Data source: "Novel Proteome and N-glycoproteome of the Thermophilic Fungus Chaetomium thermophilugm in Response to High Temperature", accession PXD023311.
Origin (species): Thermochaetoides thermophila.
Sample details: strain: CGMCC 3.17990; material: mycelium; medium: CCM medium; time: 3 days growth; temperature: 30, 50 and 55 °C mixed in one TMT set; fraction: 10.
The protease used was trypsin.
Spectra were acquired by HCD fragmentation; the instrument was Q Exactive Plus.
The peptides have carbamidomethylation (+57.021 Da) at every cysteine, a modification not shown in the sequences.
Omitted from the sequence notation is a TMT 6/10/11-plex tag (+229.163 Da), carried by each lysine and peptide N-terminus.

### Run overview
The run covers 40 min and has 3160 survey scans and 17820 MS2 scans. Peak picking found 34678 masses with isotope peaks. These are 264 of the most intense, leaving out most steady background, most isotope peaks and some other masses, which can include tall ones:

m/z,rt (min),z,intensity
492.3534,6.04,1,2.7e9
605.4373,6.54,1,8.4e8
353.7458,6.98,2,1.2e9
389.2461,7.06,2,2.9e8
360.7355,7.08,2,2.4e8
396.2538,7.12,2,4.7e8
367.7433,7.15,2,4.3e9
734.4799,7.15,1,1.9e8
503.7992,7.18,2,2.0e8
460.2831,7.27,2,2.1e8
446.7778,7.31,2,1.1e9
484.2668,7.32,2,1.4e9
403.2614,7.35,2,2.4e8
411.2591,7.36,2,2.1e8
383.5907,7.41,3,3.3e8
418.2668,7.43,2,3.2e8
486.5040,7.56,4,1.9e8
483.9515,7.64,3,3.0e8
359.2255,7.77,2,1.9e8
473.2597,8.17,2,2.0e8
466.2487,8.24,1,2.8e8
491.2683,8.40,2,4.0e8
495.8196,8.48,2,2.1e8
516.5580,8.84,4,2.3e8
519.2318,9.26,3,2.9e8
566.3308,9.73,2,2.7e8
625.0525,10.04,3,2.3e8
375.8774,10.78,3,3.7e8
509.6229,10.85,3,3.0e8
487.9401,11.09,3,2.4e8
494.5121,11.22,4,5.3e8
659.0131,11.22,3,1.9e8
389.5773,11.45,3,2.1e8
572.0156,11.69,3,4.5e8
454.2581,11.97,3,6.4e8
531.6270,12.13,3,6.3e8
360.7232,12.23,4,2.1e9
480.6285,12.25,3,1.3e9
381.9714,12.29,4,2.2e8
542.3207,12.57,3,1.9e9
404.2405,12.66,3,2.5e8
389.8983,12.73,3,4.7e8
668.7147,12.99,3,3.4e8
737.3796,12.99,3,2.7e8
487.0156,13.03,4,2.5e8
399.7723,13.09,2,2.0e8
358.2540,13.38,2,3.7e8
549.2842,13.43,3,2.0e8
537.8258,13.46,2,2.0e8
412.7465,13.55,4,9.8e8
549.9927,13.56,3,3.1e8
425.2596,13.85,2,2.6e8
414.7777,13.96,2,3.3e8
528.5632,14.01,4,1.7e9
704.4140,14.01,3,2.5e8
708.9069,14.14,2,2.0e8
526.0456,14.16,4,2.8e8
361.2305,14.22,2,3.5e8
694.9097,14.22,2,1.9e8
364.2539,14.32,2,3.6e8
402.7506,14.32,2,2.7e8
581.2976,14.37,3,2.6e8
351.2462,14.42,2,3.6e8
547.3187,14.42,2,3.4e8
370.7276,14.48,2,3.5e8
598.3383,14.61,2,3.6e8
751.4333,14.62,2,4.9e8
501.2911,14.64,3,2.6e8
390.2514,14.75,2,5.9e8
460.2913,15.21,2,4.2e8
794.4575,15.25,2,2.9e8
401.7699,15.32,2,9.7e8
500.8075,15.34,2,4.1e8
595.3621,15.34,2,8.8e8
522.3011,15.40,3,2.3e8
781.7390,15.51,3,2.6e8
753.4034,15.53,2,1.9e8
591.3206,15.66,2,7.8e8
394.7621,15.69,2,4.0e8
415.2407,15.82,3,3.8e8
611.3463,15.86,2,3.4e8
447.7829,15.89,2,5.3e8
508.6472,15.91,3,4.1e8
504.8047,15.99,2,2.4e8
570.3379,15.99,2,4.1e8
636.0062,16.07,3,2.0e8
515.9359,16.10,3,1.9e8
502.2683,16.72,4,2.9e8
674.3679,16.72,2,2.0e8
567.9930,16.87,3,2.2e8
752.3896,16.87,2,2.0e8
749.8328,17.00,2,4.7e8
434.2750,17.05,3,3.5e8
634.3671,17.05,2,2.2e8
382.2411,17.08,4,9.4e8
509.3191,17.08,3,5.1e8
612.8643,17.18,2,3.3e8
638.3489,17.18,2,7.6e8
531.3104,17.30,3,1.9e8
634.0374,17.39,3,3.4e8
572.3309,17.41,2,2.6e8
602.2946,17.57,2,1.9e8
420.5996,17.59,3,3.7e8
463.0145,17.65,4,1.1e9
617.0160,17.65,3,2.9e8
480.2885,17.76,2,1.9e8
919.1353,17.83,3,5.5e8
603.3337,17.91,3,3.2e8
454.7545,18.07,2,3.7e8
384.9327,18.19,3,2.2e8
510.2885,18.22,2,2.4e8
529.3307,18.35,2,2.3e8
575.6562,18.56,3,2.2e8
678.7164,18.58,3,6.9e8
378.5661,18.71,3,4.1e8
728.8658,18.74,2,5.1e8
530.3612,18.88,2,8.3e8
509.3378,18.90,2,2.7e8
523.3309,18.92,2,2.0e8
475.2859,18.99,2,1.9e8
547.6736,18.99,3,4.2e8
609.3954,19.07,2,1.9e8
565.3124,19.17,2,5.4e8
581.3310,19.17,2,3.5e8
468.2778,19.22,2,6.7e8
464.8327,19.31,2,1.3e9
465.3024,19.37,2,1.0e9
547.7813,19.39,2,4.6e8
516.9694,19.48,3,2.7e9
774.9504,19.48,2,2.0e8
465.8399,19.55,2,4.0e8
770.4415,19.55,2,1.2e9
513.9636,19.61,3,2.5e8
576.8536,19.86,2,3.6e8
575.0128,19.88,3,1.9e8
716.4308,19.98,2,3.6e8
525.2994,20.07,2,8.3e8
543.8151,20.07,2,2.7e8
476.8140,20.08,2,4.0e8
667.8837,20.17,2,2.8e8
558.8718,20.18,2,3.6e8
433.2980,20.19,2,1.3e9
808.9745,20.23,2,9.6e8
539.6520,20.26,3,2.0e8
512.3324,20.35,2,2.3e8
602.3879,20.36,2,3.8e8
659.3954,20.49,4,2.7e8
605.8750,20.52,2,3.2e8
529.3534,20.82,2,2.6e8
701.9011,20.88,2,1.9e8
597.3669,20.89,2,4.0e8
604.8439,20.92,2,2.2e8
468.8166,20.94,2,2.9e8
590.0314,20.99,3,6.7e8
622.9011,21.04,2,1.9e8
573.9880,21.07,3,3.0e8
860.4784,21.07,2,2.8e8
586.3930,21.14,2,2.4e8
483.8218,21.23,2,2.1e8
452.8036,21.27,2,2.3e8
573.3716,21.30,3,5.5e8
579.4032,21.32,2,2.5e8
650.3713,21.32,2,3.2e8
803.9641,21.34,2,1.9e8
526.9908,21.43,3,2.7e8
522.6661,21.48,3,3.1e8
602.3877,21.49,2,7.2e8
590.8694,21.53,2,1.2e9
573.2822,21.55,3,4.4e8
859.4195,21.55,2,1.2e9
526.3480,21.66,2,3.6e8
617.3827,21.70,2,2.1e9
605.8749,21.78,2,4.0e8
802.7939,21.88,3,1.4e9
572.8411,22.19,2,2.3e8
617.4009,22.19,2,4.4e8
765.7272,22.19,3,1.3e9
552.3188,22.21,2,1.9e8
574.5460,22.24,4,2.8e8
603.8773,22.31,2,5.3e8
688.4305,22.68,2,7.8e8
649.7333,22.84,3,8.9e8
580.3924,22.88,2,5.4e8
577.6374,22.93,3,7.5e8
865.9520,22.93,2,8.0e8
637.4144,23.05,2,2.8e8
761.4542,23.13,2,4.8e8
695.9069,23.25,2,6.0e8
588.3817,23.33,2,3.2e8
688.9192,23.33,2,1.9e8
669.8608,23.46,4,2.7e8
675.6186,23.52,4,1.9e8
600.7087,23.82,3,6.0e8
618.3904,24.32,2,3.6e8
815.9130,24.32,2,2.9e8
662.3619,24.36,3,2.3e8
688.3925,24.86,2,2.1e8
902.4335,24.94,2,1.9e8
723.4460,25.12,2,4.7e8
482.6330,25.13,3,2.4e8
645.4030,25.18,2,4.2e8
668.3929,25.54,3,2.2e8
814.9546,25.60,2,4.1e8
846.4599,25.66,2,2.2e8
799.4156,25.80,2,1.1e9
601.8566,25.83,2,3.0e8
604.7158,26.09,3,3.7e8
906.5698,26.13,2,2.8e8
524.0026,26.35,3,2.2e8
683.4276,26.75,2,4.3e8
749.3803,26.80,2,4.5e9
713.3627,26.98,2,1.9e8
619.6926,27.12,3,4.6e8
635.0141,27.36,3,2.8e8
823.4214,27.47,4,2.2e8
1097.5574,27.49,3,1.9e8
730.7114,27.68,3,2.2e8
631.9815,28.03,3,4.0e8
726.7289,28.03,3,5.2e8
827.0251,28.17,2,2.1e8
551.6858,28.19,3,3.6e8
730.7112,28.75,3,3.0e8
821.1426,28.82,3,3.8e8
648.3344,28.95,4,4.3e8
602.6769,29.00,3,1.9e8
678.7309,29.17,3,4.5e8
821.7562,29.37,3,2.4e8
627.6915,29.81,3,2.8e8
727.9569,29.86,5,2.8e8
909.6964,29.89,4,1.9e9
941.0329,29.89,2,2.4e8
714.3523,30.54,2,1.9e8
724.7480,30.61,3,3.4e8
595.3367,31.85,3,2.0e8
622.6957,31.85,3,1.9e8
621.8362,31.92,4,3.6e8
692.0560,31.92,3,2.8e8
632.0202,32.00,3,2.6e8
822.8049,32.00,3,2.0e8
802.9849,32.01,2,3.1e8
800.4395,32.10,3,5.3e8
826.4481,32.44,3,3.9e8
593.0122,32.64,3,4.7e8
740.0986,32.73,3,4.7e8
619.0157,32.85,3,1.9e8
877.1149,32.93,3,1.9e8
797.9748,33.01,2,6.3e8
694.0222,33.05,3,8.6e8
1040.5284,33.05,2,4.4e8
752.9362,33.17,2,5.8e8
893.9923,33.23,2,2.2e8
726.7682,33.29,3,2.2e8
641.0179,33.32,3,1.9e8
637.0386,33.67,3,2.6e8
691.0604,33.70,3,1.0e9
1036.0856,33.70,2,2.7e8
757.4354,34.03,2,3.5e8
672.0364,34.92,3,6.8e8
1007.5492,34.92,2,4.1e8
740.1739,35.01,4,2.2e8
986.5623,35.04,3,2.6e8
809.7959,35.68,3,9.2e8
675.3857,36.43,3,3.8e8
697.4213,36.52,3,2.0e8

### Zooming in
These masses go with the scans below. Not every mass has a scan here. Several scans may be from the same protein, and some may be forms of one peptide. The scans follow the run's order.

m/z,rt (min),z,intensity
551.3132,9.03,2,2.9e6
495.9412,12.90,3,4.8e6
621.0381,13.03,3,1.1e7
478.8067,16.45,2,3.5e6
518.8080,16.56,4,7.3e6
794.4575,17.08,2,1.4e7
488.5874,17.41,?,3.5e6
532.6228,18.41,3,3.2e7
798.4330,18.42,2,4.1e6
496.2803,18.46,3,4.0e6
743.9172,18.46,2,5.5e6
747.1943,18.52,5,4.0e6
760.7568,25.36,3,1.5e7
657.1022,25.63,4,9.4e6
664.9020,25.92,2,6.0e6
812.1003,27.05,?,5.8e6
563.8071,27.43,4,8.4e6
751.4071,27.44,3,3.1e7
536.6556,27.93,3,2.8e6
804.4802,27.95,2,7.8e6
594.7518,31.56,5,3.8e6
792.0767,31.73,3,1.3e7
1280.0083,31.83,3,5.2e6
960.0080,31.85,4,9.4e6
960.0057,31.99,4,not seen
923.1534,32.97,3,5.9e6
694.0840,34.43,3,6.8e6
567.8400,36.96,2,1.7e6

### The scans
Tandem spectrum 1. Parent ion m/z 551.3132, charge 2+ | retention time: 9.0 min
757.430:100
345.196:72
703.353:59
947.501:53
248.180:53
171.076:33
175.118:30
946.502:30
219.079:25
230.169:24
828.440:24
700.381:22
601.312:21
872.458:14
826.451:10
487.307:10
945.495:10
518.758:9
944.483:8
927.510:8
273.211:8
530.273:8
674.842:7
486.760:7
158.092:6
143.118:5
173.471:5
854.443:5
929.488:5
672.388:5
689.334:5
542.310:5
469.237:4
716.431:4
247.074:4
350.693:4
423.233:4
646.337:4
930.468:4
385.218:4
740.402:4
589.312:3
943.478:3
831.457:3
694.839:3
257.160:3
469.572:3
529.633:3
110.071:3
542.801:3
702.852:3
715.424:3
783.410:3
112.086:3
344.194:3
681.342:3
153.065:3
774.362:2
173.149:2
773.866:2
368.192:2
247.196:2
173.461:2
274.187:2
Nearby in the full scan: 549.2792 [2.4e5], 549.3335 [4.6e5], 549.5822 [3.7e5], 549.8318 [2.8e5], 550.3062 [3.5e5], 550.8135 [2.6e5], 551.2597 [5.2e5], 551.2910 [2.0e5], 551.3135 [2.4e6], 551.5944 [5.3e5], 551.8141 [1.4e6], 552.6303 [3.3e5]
Assignments:
112.086 immonium R-NH3
158.092 y1-NH3
175.118 y1
230.169 cleaved tag
257.160 y2-NH3
274.187 y2
345.196 b1
385.218 y3-NH3
530.273 b3
542.310 precursor-H2O^2
542.801 precursor-NH3^2
601.312 b4
672.388 a5
700.381 b5
740.402 y7-NH3
757.430 y7
828.440 b6
927.510 b7
Shortlist:
  N[+0.9840]GQAVQVR	99%

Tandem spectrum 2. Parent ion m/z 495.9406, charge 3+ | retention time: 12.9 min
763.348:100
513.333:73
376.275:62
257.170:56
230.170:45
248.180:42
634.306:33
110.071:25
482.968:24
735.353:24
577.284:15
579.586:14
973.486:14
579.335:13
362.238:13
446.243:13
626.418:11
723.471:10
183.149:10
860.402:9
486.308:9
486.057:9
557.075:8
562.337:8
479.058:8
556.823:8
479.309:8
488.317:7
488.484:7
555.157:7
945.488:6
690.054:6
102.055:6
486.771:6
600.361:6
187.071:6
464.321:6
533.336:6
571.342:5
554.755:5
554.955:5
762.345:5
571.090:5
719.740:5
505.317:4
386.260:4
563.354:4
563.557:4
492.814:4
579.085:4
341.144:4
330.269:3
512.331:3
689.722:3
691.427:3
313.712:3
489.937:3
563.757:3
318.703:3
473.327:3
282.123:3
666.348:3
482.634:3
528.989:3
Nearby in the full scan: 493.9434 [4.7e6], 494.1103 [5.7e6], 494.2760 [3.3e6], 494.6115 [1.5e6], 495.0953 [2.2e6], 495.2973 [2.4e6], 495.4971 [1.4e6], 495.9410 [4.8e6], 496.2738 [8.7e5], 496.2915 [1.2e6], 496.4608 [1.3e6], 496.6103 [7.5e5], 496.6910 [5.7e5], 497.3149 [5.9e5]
Assignments:
102.055 immonium E
110.071 immonium H
187.071 internal GE
230.170 cleaved tag
257.170 y2^2
313.712 y3^2
362.238 y4^2
376.275 y1
446.243 b2
489.937 precursor-H2O^3
513.333 y2
577.284 b3
626.418 y3
634.306 b4
723.471 y4
735.353 a5
763.348 b5
860.402 b6
945.488 a7
973.486 b7
Shortlist:
  SEMGEPIHK	99%

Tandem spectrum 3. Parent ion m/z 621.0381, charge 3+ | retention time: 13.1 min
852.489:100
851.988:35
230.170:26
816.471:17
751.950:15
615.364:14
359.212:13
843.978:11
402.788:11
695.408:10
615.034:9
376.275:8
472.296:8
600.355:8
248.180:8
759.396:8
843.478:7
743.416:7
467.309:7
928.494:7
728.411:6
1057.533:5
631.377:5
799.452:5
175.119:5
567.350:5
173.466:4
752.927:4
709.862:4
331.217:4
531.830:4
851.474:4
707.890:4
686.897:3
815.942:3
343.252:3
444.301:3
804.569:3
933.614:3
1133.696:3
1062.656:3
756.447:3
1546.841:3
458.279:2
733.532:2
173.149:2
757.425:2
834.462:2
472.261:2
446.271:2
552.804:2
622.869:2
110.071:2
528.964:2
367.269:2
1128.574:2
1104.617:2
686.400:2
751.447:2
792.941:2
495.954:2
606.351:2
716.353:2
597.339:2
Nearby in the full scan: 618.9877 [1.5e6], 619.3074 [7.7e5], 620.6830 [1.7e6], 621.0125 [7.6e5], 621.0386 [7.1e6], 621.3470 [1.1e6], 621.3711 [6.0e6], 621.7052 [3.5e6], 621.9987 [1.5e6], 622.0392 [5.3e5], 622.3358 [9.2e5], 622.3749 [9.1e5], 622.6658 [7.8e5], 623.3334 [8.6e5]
Assignments:
230.170 cleaved tag
331.217 a1
359.212 b1
367.269 y2^2
376.275 y1
402.788 y3^2
444.301 a2
467.309 y4^2
472.296 b2
531.830 y5^2
567.350 y6^2
600.355 b3
615.034 precursor-H2O^3
615.364 precursor-NH3^3
622.869 y7-NH3^2
631.377 y7^2
686.400 y8-H2O^2
686.897 y8-NH3^2
695.408 y8^2
728.411 b4
733.532 y2
743.416 b9^2
751.950 y9^2
799.452 b5
804.569 y3
928.494 b6
933.614 y4
1057.533 b7
1062.656 y5
1128.574 b8
1133.696 y6
Shortlist:
  EIQQAEEAKK	99%

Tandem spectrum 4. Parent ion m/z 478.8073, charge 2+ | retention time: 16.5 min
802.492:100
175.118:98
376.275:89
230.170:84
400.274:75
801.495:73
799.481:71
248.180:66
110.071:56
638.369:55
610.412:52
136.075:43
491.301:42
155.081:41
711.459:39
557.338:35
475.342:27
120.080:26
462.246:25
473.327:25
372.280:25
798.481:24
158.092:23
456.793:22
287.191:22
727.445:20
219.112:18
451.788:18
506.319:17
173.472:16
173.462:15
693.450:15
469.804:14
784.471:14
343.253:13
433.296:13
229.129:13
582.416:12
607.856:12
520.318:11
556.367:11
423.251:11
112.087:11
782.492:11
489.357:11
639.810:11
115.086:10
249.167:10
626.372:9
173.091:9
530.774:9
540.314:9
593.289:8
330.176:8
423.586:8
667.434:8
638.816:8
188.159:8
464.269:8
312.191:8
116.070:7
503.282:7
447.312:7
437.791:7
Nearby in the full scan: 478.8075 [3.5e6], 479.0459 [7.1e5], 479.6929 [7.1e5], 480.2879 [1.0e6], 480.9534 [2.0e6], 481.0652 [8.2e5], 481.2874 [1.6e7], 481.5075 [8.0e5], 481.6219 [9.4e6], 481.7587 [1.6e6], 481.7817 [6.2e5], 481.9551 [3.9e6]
Assignments:
112.087 immonium R-NH3
158.092 y1-NH3
175.118 y1
229.129 y2-NH3
230.170 cleaved tag
287.191 b1
312.191 internal PLT
330.176 y3-NH3
372.280 a2
400.274 b2
469.804 precursor-H2O^2
540.314 y5-NH3
557.338 y5
582.416 a4
610.412 b4
693.450 b5-H2O
711.459 b5
782.492 b6
Shortlist:
  GLPLTAR	95%

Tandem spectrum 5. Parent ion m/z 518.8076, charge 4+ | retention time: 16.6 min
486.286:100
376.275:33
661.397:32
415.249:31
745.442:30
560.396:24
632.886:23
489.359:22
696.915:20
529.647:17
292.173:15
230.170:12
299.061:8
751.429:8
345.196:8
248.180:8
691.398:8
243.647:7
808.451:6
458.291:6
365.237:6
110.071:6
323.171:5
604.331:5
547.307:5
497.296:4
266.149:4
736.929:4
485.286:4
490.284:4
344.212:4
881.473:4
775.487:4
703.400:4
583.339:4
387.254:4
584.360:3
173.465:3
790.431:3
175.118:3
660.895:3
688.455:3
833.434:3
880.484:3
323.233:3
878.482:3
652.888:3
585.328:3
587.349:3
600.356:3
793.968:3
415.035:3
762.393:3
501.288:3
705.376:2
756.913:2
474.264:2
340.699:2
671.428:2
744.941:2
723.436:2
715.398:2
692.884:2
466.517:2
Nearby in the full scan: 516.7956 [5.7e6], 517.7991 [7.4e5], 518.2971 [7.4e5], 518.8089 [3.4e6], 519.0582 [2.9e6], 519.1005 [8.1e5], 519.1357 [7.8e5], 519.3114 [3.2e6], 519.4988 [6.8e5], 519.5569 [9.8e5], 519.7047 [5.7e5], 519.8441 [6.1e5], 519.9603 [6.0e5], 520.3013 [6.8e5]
Assignments: -
Shortlist: unknown

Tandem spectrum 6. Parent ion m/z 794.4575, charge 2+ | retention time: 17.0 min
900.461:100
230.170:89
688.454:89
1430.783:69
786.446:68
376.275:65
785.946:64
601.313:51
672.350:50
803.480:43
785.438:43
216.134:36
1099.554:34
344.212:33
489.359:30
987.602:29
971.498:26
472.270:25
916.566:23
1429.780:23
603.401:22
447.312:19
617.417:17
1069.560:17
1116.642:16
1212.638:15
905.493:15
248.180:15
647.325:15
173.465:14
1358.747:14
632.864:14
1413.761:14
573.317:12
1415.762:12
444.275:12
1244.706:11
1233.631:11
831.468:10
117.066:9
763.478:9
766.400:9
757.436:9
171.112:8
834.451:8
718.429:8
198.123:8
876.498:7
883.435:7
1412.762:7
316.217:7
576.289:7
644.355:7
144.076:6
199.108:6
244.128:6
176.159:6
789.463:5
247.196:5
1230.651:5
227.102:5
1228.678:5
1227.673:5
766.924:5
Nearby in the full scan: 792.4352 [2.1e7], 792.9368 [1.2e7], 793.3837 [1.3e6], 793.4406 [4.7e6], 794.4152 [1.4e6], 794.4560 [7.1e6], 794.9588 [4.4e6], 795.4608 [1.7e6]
Assignments:
230.170 cleaved tag
316.217 a1
344.212 b1
376.275 y1
444.275 a2
472.270 b2
489.359 y2
573.317 a3
601.313 b3
617.417 y3
644.355 a4
672.350 b4
688.454 y4
757.436 a5
785.438 b5
785.946 precursor-NH3^2
786.446 precursor-NH3^2 iso1
803.480 y5
883.435 b6-NH3
900.461 b6
916.566 y6
971.498 b7
987.602 y7
1099.554 b8
1116.642 y8
1212.638 b9
1227.673 y9-NH3
1228.678 y9-NH3 iso1
1244.706 y9
Shortlist:
  NQEAIDAQLK	99%

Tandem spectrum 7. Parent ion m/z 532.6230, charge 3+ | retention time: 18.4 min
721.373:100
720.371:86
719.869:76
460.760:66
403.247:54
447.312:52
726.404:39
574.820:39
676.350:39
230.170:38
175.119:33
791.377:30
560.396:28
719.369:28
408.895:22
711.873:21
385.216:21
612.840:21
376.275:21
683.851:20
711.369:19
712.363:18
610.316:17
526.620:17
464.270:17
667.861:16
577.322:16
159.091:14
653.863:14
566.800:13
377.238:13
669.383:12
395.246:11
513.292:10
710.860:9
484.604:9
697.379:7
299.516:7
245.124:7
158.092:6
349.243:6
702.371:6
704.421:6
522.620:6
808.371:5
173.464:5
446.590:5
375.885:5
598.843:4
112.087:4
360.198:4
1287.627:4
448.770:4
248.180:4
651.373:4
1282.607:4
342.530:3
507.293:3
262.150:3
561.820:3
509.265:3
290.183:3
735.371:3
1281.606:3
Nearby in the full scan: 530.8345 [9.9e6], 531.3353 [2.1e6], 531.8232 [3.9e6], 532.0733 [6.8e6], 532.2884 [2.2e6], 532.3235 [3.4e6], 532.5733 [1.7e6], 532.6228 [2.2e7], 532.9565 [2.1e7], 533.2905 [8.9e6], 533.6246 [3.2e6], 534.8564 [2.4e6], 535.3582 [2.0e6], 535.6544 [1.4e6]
Assignments:
112.087 immonium R-NH3
158.092 y1-NH3
159.091 immonium W
175.119 y1
230.170 cleaved tag
245.124 y2-NH3
262.150 y2
349.243 a1
377.238 b1
403.247 y4^2
460.760 y5^2
464.270 b2
509.265 y6-H2O^2
526.620 precursor-H2O^3
566.800 y7^2
574.820 b6^2
610.316 y8^2
667.861 b7^2
676.350 b4
702.371 b8-H2O^2
711.369 b8^2
711.873 b8^2 iso1
791.377 b5
Shortlist:
  FSPDDKWSR	99%

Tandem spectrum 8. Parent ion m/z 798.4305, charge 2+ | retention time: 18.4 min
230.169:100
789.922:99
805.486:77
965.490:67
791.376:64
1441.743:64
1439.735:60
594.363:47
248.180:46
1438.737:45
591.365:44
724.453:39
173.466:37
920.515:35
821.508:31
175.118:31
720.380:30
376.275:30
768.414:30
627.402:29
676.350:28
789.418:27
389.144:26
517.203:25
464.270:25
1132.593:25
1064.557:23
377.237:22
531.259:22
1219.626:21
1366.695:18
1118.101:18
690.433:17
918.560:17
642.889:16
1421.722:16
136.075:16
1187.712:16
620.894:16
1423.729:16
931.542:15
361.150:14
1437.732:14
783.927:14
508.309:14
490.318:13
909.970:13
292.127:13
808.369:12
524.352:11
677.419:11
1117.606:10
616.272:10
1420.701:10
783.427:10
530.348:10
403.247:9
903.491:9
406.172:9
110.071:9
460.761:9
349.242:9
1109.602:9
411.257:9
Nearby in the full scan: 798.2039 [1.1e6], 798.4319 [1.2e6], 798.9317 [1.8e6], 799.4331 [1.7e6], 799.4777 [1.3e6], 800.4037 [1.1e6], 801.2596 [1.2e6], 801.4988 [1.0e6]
Same neutral mass as scan 7, at another charge and at about the same time. The peaks in common include that scan's b1, b2, b4, b5, y1, y4^2 and y5^2.
Assignments:
175.118 y1
230.169 cleaved tag
349.242 a1
377.237 b1
403.247 y4^2
460.761 y5^2
464.270 b2
676.350 b4
789.922 precursor-NH3^2
791.376 b5
805.486 y4
903.491 y5-NH3
920.515 y5
1132.593 y7
1219.626 y8
Shortlist:
  FSPDDKWSR	98%

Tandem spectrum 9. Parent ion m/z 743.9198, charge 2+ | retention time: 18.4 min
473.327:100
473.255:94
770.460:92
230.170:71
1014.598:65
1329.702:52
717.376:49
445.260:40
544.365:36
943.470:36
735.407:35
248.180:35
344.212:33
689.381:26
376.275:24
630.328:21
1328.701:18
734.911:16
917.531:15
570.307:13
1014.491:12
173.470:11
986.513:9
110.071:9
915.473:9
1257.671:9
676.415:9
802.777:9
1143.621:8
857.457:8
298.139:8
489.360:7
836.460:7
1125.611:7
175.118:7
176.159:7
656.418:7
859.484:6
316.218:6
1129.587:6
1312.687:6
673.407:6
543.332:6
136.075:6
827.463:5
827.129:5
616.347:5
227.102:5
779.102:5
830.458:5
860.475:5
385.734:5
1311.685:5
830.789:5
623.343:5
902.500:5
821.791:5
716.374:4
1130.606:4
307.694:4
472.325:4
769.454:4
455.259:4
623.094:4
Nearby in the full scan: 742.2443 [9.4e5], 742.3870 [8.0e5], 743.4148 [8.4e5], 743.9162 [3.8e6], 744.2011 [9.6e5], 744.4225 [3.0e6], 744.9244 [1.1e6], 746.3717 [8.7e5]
Assignments:
227.102 internal EP
230.170 cleaved tag
298.139 internal PEA
316.218 a1
344.212 b1
376.275 y1
385.734 y5^2
445.260 a2
473.255 b2
473.327 y2
544.365 y3
570.307 b3
673.407 y4
689.381 a4
717.376 b4
734.911 precursor-H2O^2
735.407 precursor-NH3^2
770.460 y5
915.473 a6
917.531 y6
943.470 b6
1125.611 y8-H2O
1143.621 y8
Shortlist:
  NEPFPEAPK	99%

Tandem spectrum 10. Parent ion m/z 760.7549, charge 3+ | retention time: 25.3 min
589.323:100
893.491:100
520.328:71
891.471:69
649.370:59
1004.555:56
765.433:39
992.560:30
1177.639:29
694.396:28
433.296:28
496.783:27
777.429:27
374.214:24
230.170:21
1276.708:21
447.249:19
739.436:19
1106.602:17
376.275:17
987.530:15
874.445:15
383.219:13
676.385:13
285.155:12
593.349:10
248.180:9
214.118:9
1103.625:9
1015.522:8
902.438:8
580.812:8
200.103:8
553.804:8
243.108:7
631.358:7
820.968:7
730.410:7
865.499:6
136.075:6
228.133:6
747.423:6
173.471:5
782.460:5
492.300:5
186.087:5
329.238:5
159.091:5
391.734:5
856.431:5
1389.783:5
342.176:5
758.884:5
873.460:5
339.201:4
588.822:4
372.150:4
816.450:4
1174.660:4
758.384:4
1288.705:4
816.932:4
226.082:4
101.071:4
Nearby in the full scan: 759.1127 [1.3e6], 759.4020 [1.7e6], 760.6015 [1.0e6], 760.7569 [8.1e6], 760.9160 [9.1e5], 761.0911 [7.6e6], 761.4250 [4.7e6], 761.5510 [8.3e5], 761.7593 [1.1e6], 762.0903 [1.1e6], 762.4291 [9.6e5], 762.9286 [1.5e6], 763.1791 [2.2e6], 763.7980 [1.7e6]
Assignments:
101.071 immonium Q
136.075 immonium Y
186.087 internal NA
200.103 internal AQ
214.118 internal VN
228.133 internal QV
230.170 cleaved tag
243.108 internal NQ
285.155 internal VNA
329.238 b1
342.176 internal QVN
372.150 internal NQE
376.275 y1
433.296 y2
492.300 b2
520.328 y3
593.349 b3
631.358 y4-H2O
649.370 y4
676.385 b4-H2O
694.396 b4
747.423 b5-H2O
765.433 b5
777.429 y5
865.499 a6
873.460 y6-H2O
874.445 y6-NH3
891.471 y6
893.491 b6
987.530 y7-NH3
992.560 b7
1004.555 y7
1103.625 y8
1106.602 b8
1174.660 y9
1177.639 b9
1276.708 b10
1288.705 y10
1389.783 b11
Shortlist:
  VYTTAQVNAVINQESGK	99%

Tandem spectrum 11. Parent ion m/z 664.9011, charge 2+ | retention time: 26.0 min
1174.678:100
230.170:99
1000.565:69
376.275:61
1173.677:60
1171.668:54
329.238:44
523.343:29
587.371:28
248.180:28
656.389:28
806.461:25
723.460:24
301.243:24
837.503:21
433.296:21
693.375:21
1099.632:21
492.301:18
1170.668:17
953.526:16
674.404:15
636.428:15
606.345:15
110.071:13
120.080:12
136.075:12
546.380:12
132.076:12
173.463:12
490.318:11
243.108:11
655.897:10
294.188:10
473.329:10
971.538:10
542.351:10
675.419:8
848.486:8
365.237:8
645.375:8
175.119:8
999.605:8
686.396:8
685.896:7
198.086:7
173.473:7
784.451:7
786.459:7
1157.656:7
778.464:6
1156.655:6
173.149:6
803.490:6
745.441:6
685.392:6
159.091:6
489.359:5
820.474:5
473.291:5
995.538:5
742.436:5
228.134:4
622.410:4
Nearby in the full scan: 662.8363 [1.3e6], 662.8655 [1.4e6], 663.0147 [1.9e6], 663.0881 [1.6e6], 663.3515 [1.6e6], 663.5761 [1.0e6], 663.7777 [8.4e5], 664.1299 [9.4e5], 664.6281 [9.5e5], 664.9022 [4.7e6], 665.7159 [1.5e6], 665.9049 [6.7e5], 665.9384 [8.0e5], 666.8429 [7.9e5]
Assignments:
120.080 immonium F
136.075 immonium Y
230.170 cleaved tag
301.243 a1
329.238 b1
376.275 y1
492.301 b2
523.343 y2
606.345 b3
636.428 y3
655.897 precursor-H2O^2
656.389 precursor-NH3^2
693.375 b4
723.460 y4
778.464 a5
806.461 b5
820.474 y5-NH3
837.503 y5
953.526 b6
1000.565 y6
Shortlist:
  VYNSLFK	99%

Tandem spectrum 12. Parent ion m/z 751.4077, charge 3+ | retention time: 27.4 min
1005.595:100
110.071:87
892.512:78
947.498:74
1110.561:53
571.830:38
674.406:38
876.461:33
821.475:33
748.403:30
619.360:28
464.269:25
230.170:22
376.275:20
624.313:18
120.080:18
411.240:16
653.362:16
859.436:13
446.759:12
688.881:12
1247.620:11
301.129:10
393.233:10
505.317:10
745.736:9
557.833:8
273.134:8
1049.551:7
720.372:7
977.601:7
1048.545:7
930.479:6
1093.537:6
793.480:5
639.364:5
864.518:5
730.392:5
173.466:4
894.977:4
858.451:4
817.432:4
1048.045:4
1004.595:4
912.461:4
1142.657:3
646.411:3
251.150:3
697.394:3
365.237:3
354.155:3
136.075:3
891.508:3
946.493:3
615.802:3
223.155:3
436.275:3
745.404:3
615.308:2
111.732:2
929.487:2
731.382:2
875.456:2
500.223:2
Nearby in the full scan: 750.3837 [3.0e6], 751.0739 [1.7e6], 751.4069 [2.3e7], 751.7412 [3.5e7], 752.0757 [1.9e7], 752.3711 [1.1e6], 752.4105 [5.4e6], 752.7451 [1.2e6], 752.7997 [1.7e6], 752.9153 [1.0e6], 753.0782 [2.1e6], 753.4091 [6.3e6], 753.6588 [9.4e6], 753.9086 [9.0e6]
Assignments:
110.071 immonium H
120.080 immonium F
136.075 immonium Y
223.155 internal LH-CO
230.170 cleaved tag
251.150 internal LH
273.134 internal HY-CO
301.129 internal HY
365.237 a1
376.275 y1
393.233 b1
436.275 a2
464.269 b2
500.223 internal HYAQ
505.317 y2
571.830 b8^2
615.308 y8-H2O^2
615.802 y8-NH3^2
619.360 y3
624.313 y8^2
646.411 a4
653.362 b9^2
674.406 b4
688.881 b10^2
730.392 y4-H2O
731.382 y4-NH3
745.404 precursor-H2O^3
745.736 precursor-NH3^3
748.403 y4
793.480 a5
817.432 b12^2
821.475 b5
858.451 y5-H2O
859.436 y5-NH3
864.518 a6
876.461 y5
892.512 b6
894.977 y13^2
929.487 y6-H2O
947.498 y6
977.601 a7
1005.595 b7
1093.537 y7-NH3
1110.561 y7
1142.657 b8
1247.620 y8
Shortlist:
  YAPLFALHYAQENEK	99%

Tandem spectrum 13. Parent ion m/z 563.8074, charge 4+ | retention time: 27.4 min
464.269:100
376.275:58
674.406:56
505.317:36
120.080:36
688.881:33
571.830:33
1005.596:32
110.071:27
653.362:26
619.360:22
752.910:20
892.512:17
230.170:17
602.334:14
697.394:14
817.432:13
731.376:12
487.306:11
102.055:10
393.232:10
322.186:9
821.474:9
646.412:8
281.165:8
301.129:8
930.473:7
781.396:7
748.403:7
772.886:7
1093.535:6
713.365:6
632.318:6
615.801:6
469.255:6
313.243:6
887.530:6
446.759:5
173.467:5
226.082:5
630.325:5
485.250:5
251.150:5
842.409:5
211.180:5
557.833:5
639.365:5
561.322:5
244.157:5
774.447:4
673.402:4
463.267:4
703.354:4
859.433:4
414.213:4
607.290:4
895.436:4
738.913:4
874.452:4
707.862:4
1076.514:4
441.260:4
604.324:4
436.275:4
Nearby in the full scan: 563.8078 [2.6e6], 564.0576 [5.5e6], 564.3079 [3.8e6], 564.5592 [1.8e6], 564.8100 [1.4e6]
The same neutral mass as scan 12, at another charge and at about the same time. Shared peaks include that scan's b8^2, b9^2, b10^2, b12^2, y1, y2, y3 and y4.
Assignments:
102.055 immonium E
110.071 immonium H
120.080 immonium F
230.170 cleaved tag
244.157 y2-H2O^2
251.150 internal LH
301.129 internal HY
322.186 internal ALH
376.275 y1
393.232 b1
414.213 internal LHY
436.275 a2
464.269 b2
469.255 internal FALH
485.250 internal ALHY
487.306 y2-H2O
505.317 y2
561.322 b3
571.830 b8^2
602.334 y3-NH3
615.801 y8-NH3^2
619.360 y3
646.412 a4
653.362 b9^2
674.406 b4
688.881 b10^2
707.862 y10-NH3^2
731.376 y4-NH3
748.403 y4
752.910 b11^2
781.396 y11-NH3^2
817.432 b12^2
821.474 b5
859.433 y5-NH3
874.452 b13^2
892.512 b6
930.473 y6-NH3
1005.596 b7
1093.535 y7-NH3
Shortlist:
  YAPLFALHYAQENEK	99%

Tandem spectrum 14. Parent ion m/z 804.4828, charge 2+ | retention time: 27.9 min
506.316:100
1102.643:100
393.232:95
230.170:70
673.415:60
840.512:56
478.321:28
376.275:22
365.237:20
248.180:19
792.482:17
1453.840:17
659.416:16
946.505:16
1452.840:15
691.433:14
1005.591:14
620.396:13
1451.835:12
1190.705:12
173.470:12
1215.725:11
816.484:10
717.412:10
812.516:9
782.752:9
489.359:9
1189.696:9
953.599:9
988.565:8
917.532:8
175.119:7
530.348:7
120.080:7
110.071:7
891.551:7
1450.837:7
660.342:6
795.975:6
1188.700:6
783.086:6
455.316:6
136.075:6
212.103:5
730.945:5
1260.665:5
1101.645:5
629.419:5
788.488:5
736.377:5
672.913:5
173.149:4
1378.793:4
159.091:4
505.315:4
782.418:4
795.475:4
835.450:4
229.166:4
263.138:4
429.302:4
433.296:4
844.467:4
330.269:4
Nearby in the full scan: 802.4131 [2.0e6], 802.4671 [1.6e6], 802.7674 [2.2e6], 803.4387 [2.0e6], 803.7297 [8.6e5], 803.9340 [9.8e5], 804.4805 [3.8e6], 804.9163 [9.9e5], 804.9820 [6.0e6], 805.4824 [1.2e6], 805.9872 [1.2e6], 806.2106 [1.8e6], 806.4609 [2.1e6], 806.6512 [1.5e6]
Assignments:
120.080 immonium F
136.075 immonium Y
212.103 internal PN
230.170 cleaved tag
263.138 y2
365.237 a1
393.232 b1
429.302 internal AK
455.316 internal KP
478.321 a2
506.316 b2
530.348 internal TAK
620.396 y3
629.419 internal VTAK
673.415 b8^2
691.433 y4
717.412 b4
788.488 a5
792.482 y5
795.475 precursor-H2O^2
795.975 precursor-H2O^2 iso1
816.484 b5
840.512 internal PNVTAK
891.551 y6
917.532 b6
988.565 b7
1005.591 y7
1102.643 y8
1215.725 y9
Shortlist:
  YIPNVTAKPF	99%

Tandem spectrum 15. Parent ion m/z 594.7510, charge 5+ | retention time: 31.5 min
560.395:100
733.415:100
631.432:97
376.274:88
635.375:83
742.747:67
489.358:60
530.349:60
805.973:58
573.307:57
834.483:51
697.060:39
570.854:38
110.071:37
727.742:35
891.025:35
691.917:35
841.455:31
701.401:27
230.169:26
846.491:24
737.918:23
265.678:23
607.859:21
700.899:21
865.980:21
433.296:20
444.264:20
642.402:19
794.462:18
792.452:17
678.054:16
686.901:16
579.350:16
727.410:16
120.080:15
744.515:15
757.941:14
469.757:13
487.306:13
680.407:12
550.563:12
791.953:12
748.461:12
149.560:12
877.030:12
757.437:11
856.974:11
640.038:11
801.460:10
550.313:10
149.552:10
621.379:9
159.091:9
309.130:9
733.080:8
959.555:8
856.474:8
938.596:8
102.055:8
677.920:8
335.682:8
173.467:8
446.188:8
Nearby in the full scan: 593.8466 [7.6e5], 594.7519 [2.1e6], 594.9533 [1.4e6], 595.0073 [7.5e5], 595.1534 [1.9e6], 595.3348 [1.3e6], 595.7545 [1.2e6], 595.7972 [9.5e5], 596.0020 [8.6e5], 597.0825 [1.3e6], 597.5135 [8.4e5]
Assignments:
102.055 immonium E
110.071 immonium H
230.169 cleaved tag
309.130 internal HNG
376.274 y1
444.264 b2
446.188 internal HNGH
487.306 internal KE
489.358 y2
560.395 y3
570.854 b6^2
573.307 b3
631.432 y4
635.375 b7^2
640.038 b13^3
678.054 b14^3
680.407 y11^2
691.917 b8^2
697.060 b15^3
737.918 y12^2
742.747 b16^3
744.515 y5
748.461 b9^2
794.462 y13^2
805.973 b10^2
834.483 b11^2
891.025 b12^2
938.596 y7
959.555 b13^2
Shortlist:
  VDEPIKEILDGIHNGHIAALK	99%

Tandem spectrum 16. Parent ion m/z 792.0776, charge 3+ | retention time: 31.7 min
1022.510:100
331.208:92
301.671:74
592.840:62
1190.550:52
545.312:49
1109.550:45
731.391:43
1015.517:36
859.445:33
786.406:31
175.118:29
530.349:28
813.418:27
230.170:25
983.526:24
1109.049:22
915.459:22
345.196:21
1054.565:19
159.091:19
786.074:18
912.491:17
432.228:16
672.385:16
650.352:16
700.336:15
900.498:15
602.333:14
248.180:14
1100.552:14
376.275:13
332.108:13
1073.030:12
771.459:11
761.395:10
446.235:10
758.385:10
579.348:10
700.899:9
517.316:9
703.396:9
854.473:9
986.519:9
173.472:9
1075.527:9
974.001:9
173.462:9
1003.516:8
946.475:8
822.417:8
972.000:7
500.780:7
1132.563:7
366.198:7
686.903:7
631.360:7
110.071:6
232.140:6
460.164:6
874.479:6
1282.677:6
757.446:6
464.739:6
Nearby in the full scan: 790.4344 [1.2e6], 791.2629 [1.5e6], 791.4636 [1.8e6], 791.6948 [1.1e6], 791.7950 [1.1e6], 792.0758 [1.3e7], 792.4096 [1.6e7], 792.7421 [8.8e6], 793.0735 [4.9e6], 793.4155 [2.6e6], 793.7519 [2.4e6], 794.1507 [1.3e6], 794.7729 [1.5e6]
Assignments:
159.091 immonium W
175.118 y1
230.170 cleaved tag
232.140 y2
301.671 y5^2
331.208 y3
332.108 internal SED
345.196 b1
432.228 b2
446.235 y4
460.164 internal QSED
500.780 y9^2
517.316 a3
545.312 b3
592.840 y11^2
602.333 y5
650.352 y12^2
700.336 y6-NH3
703.396 a4
731.391 b4
758.385 y14^2
786.074 precursor-H2O^3
786.406 precursor-NH3^3
813.418 y7-NH3
822.417 y15^2
859.445 b5
912.491 y8-NH3
915.459 y16^2
946.475 b6
972.000 y17^2
983.526 y9-NH3
1015.517 y18^2
1022.510 b16^2
1054.565 y10-NH3
1075.527 b7
1100.552 b18^2
1190.550 b8
1282.677 y12-NH3
Shortlist:
  DSLWQSEDLAAVIDRDVGR	99%
Apparently also in the isolation window: QLSNVESQQEELTAWLDR, 3+, precursor 792.40. Ions: b4 672.385, y6 761.395, b5 771.459, y7 874.479, b6 900.498, y8 1003.516, y9 1132.563

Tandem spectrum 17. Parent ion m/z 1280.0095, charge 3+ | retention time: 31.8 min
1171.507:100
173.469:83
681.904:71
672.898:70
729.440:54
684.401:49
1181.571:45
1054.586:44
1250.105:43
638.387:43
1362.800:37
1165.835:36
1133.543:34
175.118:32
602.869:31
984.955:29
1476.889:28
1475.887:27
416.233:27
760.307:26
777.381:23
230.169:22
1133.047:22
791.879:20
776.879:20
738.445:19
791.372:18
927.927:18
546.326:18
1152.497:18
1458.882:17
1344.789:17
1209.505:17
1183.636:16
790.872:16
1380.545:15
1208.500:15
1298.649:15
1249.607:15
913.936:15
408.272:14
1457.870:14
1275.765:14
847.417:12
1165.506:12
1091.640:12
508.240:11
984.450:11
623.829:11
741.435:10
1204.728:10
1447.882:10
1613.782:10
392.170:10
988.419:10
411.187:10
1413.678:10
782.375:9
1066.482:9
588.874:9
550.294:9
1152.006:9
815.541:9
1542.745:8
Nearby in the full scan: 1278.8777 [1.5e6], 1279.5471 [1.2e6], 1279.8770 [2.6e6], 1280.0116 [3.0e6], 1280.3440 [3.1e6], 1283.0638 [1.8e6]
Assignments:
175.118 y1
230.169 cleaved tag
408.272 b3^2
411.187 internal PPTD
508.240 internal PPPTD
546.326 b5^2
602.869 b6^2
638.387 b7^2
672.898 b8-H2O^2
681.904 b8^2
684.401 y6
729.440 b9-H2O^2
738.445 b9^2
815.541 b3
1054.586 y10
1091.640 b5
1133.047 y21^2
1133.543 y21^2 iso1
1181.571 y22^2
1183.636 y11
1204.728 b6
1275.765 b7
1298.649 y12
1344.789 b8-H2O
1362.800 b8
1413.678 y13
1447.882 a9
1457.870 b9-H2O
1458.882 b9-H2O iso1
1475.887 b9
1476.889 b9 iso1
Shortlist:
  LKDEFIASLPPPTDELAQDDEPSSVPELVAR picked at isotope +1	90%

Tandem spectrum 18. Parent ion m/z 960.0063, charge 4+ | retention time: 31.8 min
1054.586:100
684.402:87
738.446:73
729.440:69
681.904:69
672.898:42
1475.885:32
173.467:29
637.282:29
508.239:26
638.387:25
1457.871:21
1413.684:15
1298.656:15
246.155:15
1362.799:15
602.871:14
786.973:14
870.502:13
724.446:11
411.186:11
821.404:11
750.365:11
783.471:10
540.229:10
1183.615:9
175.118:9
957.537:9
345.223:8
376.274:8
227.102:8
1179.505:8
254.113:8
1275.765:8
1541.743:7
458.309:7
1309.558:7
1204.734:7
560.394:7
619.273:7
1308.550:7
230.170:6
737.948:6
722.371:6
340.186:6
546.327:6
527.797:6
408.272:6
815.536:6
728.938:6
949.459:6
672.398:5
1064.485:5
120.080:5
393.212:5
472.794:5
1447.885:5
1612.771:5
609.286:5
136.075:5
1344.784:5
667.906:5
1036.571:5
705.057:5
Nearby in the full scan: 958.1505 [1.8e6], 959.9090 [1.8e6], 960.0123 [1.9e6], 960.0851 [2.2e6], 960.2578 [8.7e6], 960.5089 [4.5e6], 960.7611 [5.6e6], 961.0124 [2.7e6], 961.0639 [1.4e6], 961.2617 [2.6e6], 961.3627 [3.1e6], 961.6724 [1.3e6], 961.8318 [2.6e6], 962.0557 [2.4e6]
Assignments:
120.080 immonium F
175.118 y1
227.102 internal EP
230.170 cleaved tag
246.155 y2
340.186 internal PEL
345.223 y3
393.212 internal PPPT
408.272 b3^2
411.186 internal PPTD
458.309 y4
472.794 b4^2
508.239 internal PPPTD
527.797 y10^2
540.229 internal PPTDE
546.327 b5^2
602.871 b6^2
637.282 internal PPPTDE
638.387 b7^2
672.898 b8-H2O^2
681.904 b8^2
684.402 y6
729.440 b9-H2O^2
738.446 b9^2
783.471 y7
786.973 b10^2
815.536 b3
870.502 y8
957.537 y9
1036.571 y10-H2O
1054.586 y10
1204.734 b6
1275.765 b7
1298.656 y12
1344.784 b8-H2O
1362.799 b8
1413.684 y13
1447.885 a9
1457.871 b9-H2O
1475.885 b9
1541.743 y14
1612.771 y15
Shortlist:
  LKDEFIASLPPPTDELAQDDEPSSVPELVAR	99%

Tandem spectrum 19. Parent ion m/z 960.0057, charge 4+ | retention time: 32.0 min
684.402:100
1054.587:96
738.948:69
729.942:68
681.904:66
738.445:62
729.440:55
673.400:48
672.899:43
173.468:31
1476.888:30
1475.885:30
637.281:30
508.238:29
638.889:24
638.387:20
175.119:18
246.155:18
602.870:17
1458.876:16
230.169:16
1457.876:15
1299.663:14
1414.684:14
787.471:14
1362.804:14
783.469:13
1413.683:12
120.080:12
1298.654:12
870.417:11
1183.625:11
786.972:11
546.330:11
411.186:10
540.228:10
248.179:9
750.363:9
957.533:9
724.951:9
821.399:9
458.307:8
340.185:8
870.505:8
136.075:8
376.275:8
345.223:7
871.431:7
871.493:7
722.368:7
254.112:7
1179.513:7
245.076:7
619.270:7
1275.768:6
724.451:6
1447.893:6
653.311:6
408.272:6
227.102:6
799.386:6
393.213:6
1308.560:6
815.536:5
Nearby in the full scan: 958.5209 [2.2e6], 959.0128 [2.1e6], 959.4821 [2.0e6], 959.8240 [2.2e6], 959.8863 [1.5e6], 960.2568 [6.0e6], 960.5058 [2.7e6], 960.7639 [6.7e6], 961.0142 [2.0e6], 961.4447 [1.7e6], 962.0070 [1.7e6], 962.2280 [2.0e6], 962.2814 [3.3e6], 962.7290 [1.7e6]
Same precursor as scan 18 and at about the same time. The peaks in common include scan 18's y4, y6, y7, y8, y9, y10, y12 and y13.
Assignments:
120.080 immonium F
175.119 y1
227.102 internal EP
230.169 cleaved tag
245.076 internal DE
246.155 y2
340.185 internal PEL
345.223 y3
393.213 internal PPPT
408.272 b3^2
411.186 internal PPTD
458.307 y4
508.238 internal PPPTD
540.228 internal PPTDE
546.330 b5^2
602.870 b6^2
637.281 internal PPPTDE
638.387 b7^2
638.889 b7^2 iso1
653.311 internal PPTDEL
672.899 b8-H2O^2
673.400 b8-H2O^2 iso1
681.904 b8^2
684.402 y6
729.440 b9-H2O^2
729.942 b9-H2O^2 iso1
738.445 b9^2
738.948 b9^2 iso1
783.469 y7
786.972 b10^2
787.471 b10^2 iso1
815.536 b3
870.505 y8
957.533 y9
1054.587 y10
1183.625 y11
1275.768 b7
1298.654 y12
1299.663 y12 iso1
1362.804 b8
1413.683 y13
1414.684 y13 iso1
1447.893 a9
1457.876 b9-H2O
1458.876 b9-H2O iso1
1475.885 b9
1476.888 b9 iso1
Shortlist:
  LKDEFIASLPPPTDELAQDDEPSSVPELVAR	99%

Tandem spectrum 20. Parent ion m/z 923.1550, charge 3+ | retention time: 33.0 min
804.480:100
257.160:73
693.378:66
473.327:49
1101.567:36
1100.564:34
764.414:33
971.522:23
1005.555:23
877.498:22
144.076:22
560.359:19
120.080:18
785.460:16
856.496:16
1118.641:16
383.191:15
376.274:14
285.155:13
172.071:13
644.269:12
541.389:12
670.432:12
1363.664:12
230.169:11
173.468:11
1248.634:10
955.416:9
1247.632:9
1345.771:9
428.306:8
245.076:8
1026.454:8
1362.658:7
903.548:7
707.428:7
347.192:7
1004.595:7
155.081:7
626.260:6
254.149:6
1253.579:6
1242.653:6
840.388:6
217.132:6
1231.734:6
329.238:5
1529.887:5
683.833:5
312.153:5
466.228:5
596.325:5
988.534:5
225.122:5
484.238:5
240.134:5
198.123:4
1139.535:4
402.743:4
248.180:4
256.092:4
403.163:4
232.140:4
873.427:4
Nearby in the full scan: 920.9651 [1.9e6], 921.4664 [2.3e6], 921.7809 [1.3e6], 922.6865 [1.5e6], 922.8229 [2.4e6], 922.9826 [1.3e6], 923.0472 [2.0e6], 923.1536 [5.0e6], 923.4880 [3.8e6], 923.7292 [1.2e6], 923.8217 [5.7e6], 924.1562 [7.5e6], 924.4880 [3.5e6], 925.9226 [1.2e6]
Assignments:
120.080 immonium F
230.169 cleaved tag
245.076 internal ED
329.238 b1
376.274 y1
402.743 y5^2
428.306 b2
473.327 y2
541.389 b3
560.359 y3
670.432 b4
707.428 y4
785.460 b5
804.480 y5
856.496 b6
903.548 y6
971.522 b7
1004.595 y7
1100.564 b8
1101.567 b8 iso1
1247.632 b9
1248.634 b9 iso1
1362.658 b10
1363.664 b10 iso1
Shortlist:
  VVIEDADEFDGTELTVPFSPK picked at isotope +1	99%

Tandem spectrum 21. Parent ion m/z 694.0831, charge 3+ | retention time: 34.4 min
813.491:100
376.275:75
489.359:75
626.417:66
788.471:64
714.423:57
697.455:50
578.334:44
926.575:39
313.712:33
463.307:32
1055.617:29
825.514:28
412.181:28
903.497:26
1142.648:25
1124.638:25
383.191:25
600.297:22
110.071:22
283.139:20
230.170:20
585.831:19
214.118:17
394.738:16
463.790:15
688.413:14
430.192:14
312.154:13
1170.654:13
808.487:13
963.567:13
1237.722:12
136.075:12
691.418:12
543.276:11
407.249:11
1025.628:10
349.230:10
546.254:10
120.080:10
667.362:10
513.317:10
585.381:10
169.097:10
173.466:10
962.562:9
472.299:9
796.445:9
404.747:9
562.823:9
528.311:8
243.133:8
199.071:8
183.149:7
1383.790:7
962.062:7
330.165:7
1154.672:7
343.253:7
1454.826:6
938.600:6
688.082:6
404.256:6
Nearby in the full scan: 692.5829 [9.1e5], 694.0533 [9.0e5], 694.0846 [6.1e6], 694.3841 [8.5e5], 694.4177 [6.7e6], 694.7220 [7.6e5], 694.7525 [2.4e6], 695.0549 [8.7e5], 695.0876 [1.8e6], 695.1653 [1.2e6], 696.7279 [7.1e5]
Assignments:
110.071 immonium H
230.170 cleaved tag
243.133 internal EL
312.154 internal LES-H2O
313.712 y3^2
330.165 internal LES
343.253 b1
349.230 y4^2
376.275 y1
404.747 y5-NH3^2
472.299 b2
489.359 y2
513.317 y7^2
585.381 b3
626.417 y3
688.082 precursor-H2O^3
688.413 precursor-NH3^3
697.455 y4
714.423 b4
796.445 b12^2
808.487 y5-NH3
813.491 b5
825.514 y5
926.575 b6
938.600 y6
1025.628 y7
1055.617 b7
1124.638 b8-H2O
1142.648 b8
1154.672 y8
1237.722 b9-H2O
1383.790 b10
1454.826 b11
Shortlist:
  IELEVLESLQAHLK	99%

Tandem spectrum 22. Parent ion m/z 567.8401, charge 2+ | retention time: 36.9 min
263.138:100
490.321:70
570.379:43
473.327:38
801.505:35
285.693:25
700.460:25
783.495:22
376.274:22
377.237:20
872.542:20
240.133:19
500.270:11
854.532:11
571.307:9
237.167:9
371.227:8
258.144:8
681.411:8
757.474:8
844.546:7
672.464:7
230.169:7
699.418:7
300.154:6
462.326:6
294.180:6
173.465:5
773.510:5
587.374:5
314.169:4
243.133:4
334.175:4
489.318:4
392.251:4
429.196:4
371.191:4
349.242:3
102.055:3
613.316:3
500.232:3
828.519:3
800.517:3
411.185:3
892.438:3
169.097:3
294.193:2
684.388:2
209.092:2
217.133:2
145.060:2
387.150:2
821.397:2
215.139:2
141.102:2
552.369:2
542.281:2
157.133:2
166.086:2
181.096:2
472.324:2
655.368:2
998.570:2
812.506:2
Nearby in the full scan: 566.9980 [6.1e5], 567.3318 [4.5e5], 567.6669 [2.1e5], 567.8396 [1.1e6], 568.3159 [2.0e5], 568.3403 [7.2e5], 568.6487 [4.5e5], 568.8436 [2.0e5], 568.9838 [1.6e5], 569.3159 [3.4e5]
Assignments:
141.102 internal AP-CO
166.086 y1
169.097 internal AP
215.139 internal IT
230.169 cleaved tag
263.138 y2
334.175 y3
349.242 a1
377.237 b1
462.326 a2
490.321 b2
587.374 b3
672.464 a4
700.460 b4
773.510 a5
783.495 b5-H2O
801.505 b5
844.546 a6
854.532 b6-H2O
872.542 b6
Shortlist:
  FLPITAPF	99%

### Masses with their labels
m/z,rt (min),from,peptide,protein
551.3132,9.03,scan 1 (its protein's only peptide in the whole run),N[+0.9840]GQAVQVR,Fumarylacetoacetase-like C-terminal domain-containing protein (G0S640) (rests on one peptide)
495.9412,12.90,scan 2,SEMGEPIHK,Fatty acid synthase subunit beta (G0S867)
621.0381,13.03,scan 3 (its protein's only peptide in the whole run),EIQQAEEAKK,Maintenance of telomere capping protein 1 (G0SI47) (rests on one peptide)
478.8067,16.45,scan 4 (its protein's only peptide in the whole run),GLPLTAR,Uncharacterized protein (G0S0P2) (rests on one peptide)
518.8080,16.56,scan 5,not assigned,-
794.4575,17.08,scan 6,NQEAIDAQLK,Reticulon-like protein (G0S8M4)
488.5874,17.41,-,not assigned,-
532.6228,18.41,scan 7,FSPDDKWSR,H/ACA ribonucleoprotein complex subunit NOP10 (G0S761)
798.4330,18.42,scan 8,FSPDDKWSR,H/ACA ribonucleoprotein complex subunit NOP10 (G0S761)
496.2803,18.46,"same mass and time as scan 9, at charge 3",NEPFPEAPK,Reticulon-like protein (G0S8M4)
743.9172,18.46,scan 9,NEPFPEAPK,Reticulon-like protein (G0S8M4)
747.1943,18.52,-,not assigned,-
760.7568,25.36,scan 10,VYTTAQVNAVINQESGK,Fatty acid synthase subunit beta (G0S867)
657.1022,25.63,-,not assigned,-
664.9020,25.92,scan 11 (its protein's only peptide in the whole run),VYNSLFK,glutamine--tRNA ligase (G0S470) (rests on one peptide)
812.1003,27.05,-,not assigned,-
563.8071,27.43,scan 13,YAPLFALHYAQENEK,H/ACA ribonucleoprotein complex subunit NOP10 (G0S761)
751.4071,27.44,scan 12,YAPLFALHYAQENEK,H/ACA ribonucleoprotein complex subunit NOP10 (G0S761)
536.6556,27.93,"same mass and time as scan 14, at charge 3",YIPNVTAKPF,Fatty acid synthase subunit beta (G0S867)
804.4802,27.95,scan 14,YIPNVTAKPF,Fatty acid synthase subunit beta (G0S867)
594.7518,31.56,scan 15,VDEPIKEILDGIHNGHIAALK,Fatty acid synthase subunit beta (G0S867)
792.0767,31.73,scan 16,DSLWQSEDLAAVIDRDVGR,Fatty acid synthase subunit beta (G0S867)
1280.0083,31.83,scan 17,LKDEFIASLPPPTDELAQDDEPSSVPELVAR picked at isotope +1,Fatty acid synthase subunit beta (G0S867)
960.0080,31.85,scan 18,LKDEFIASLPPPTDELAQDDEPSSVPELVAR,Fatty acid synthase subunit beta (G0S867)
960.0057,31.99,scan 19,LKDEFIASLPPPTDELAQDDEPSSVPELVAR,Fatty acid synthase subunit beta (G0S867)
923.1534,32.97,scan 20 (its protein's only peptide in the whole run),VVIEDADEFDGTELTVPFSPK picked at isotope +1,glutamine--tRNA ligase (G0S470) (rests on one peptide)
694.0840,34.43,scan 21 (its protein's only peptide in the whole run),IELEVLESLQAHLK,"ATP synthase subunit delta, mitochondrial (G0S5B0) (rests on one peptide)"
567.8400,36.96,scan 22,FLPITAPF,Fatty acid synthase subunit beta (G0S867)

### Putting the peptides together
- Scans 2, 10, 14, 15, 16, 17, 18, 19 and 22: 7 peptides of Fatty acid synthase subunit beta (CTHT_0037750, G0S867, Chaetomium thermophilum). These scans cover residues 48-78, 432-439, 860-868, 1046-1064, 1080-1100, 1396-1412 and 2042-2051 of its 2122 residues.
- Scans 6 and 9: 2 peptides of Reticulon-like protein (CTHT_0038600, G0S8M4, Chaetomium thermophilum). These scans cover residues 250-259 and 325-333 of its 358 residues.
- Scans 7, 8, 12 and 13: 2 peptides of H/ACA ribonucleoprotein complex subunit NOP10 (CTHT_0027550, G0S761, Chaetomium thermophilum). These scans cover residues 34-42 and 51-65 of its 111 residues.
- Scans 11 and 20: 2 peptides of glutamine--tRNA ligase (CTHT_0030930, G0S470, Chaetomium thermophilum). These scans cover residues 437-457 and 555-561 of its 655 residues.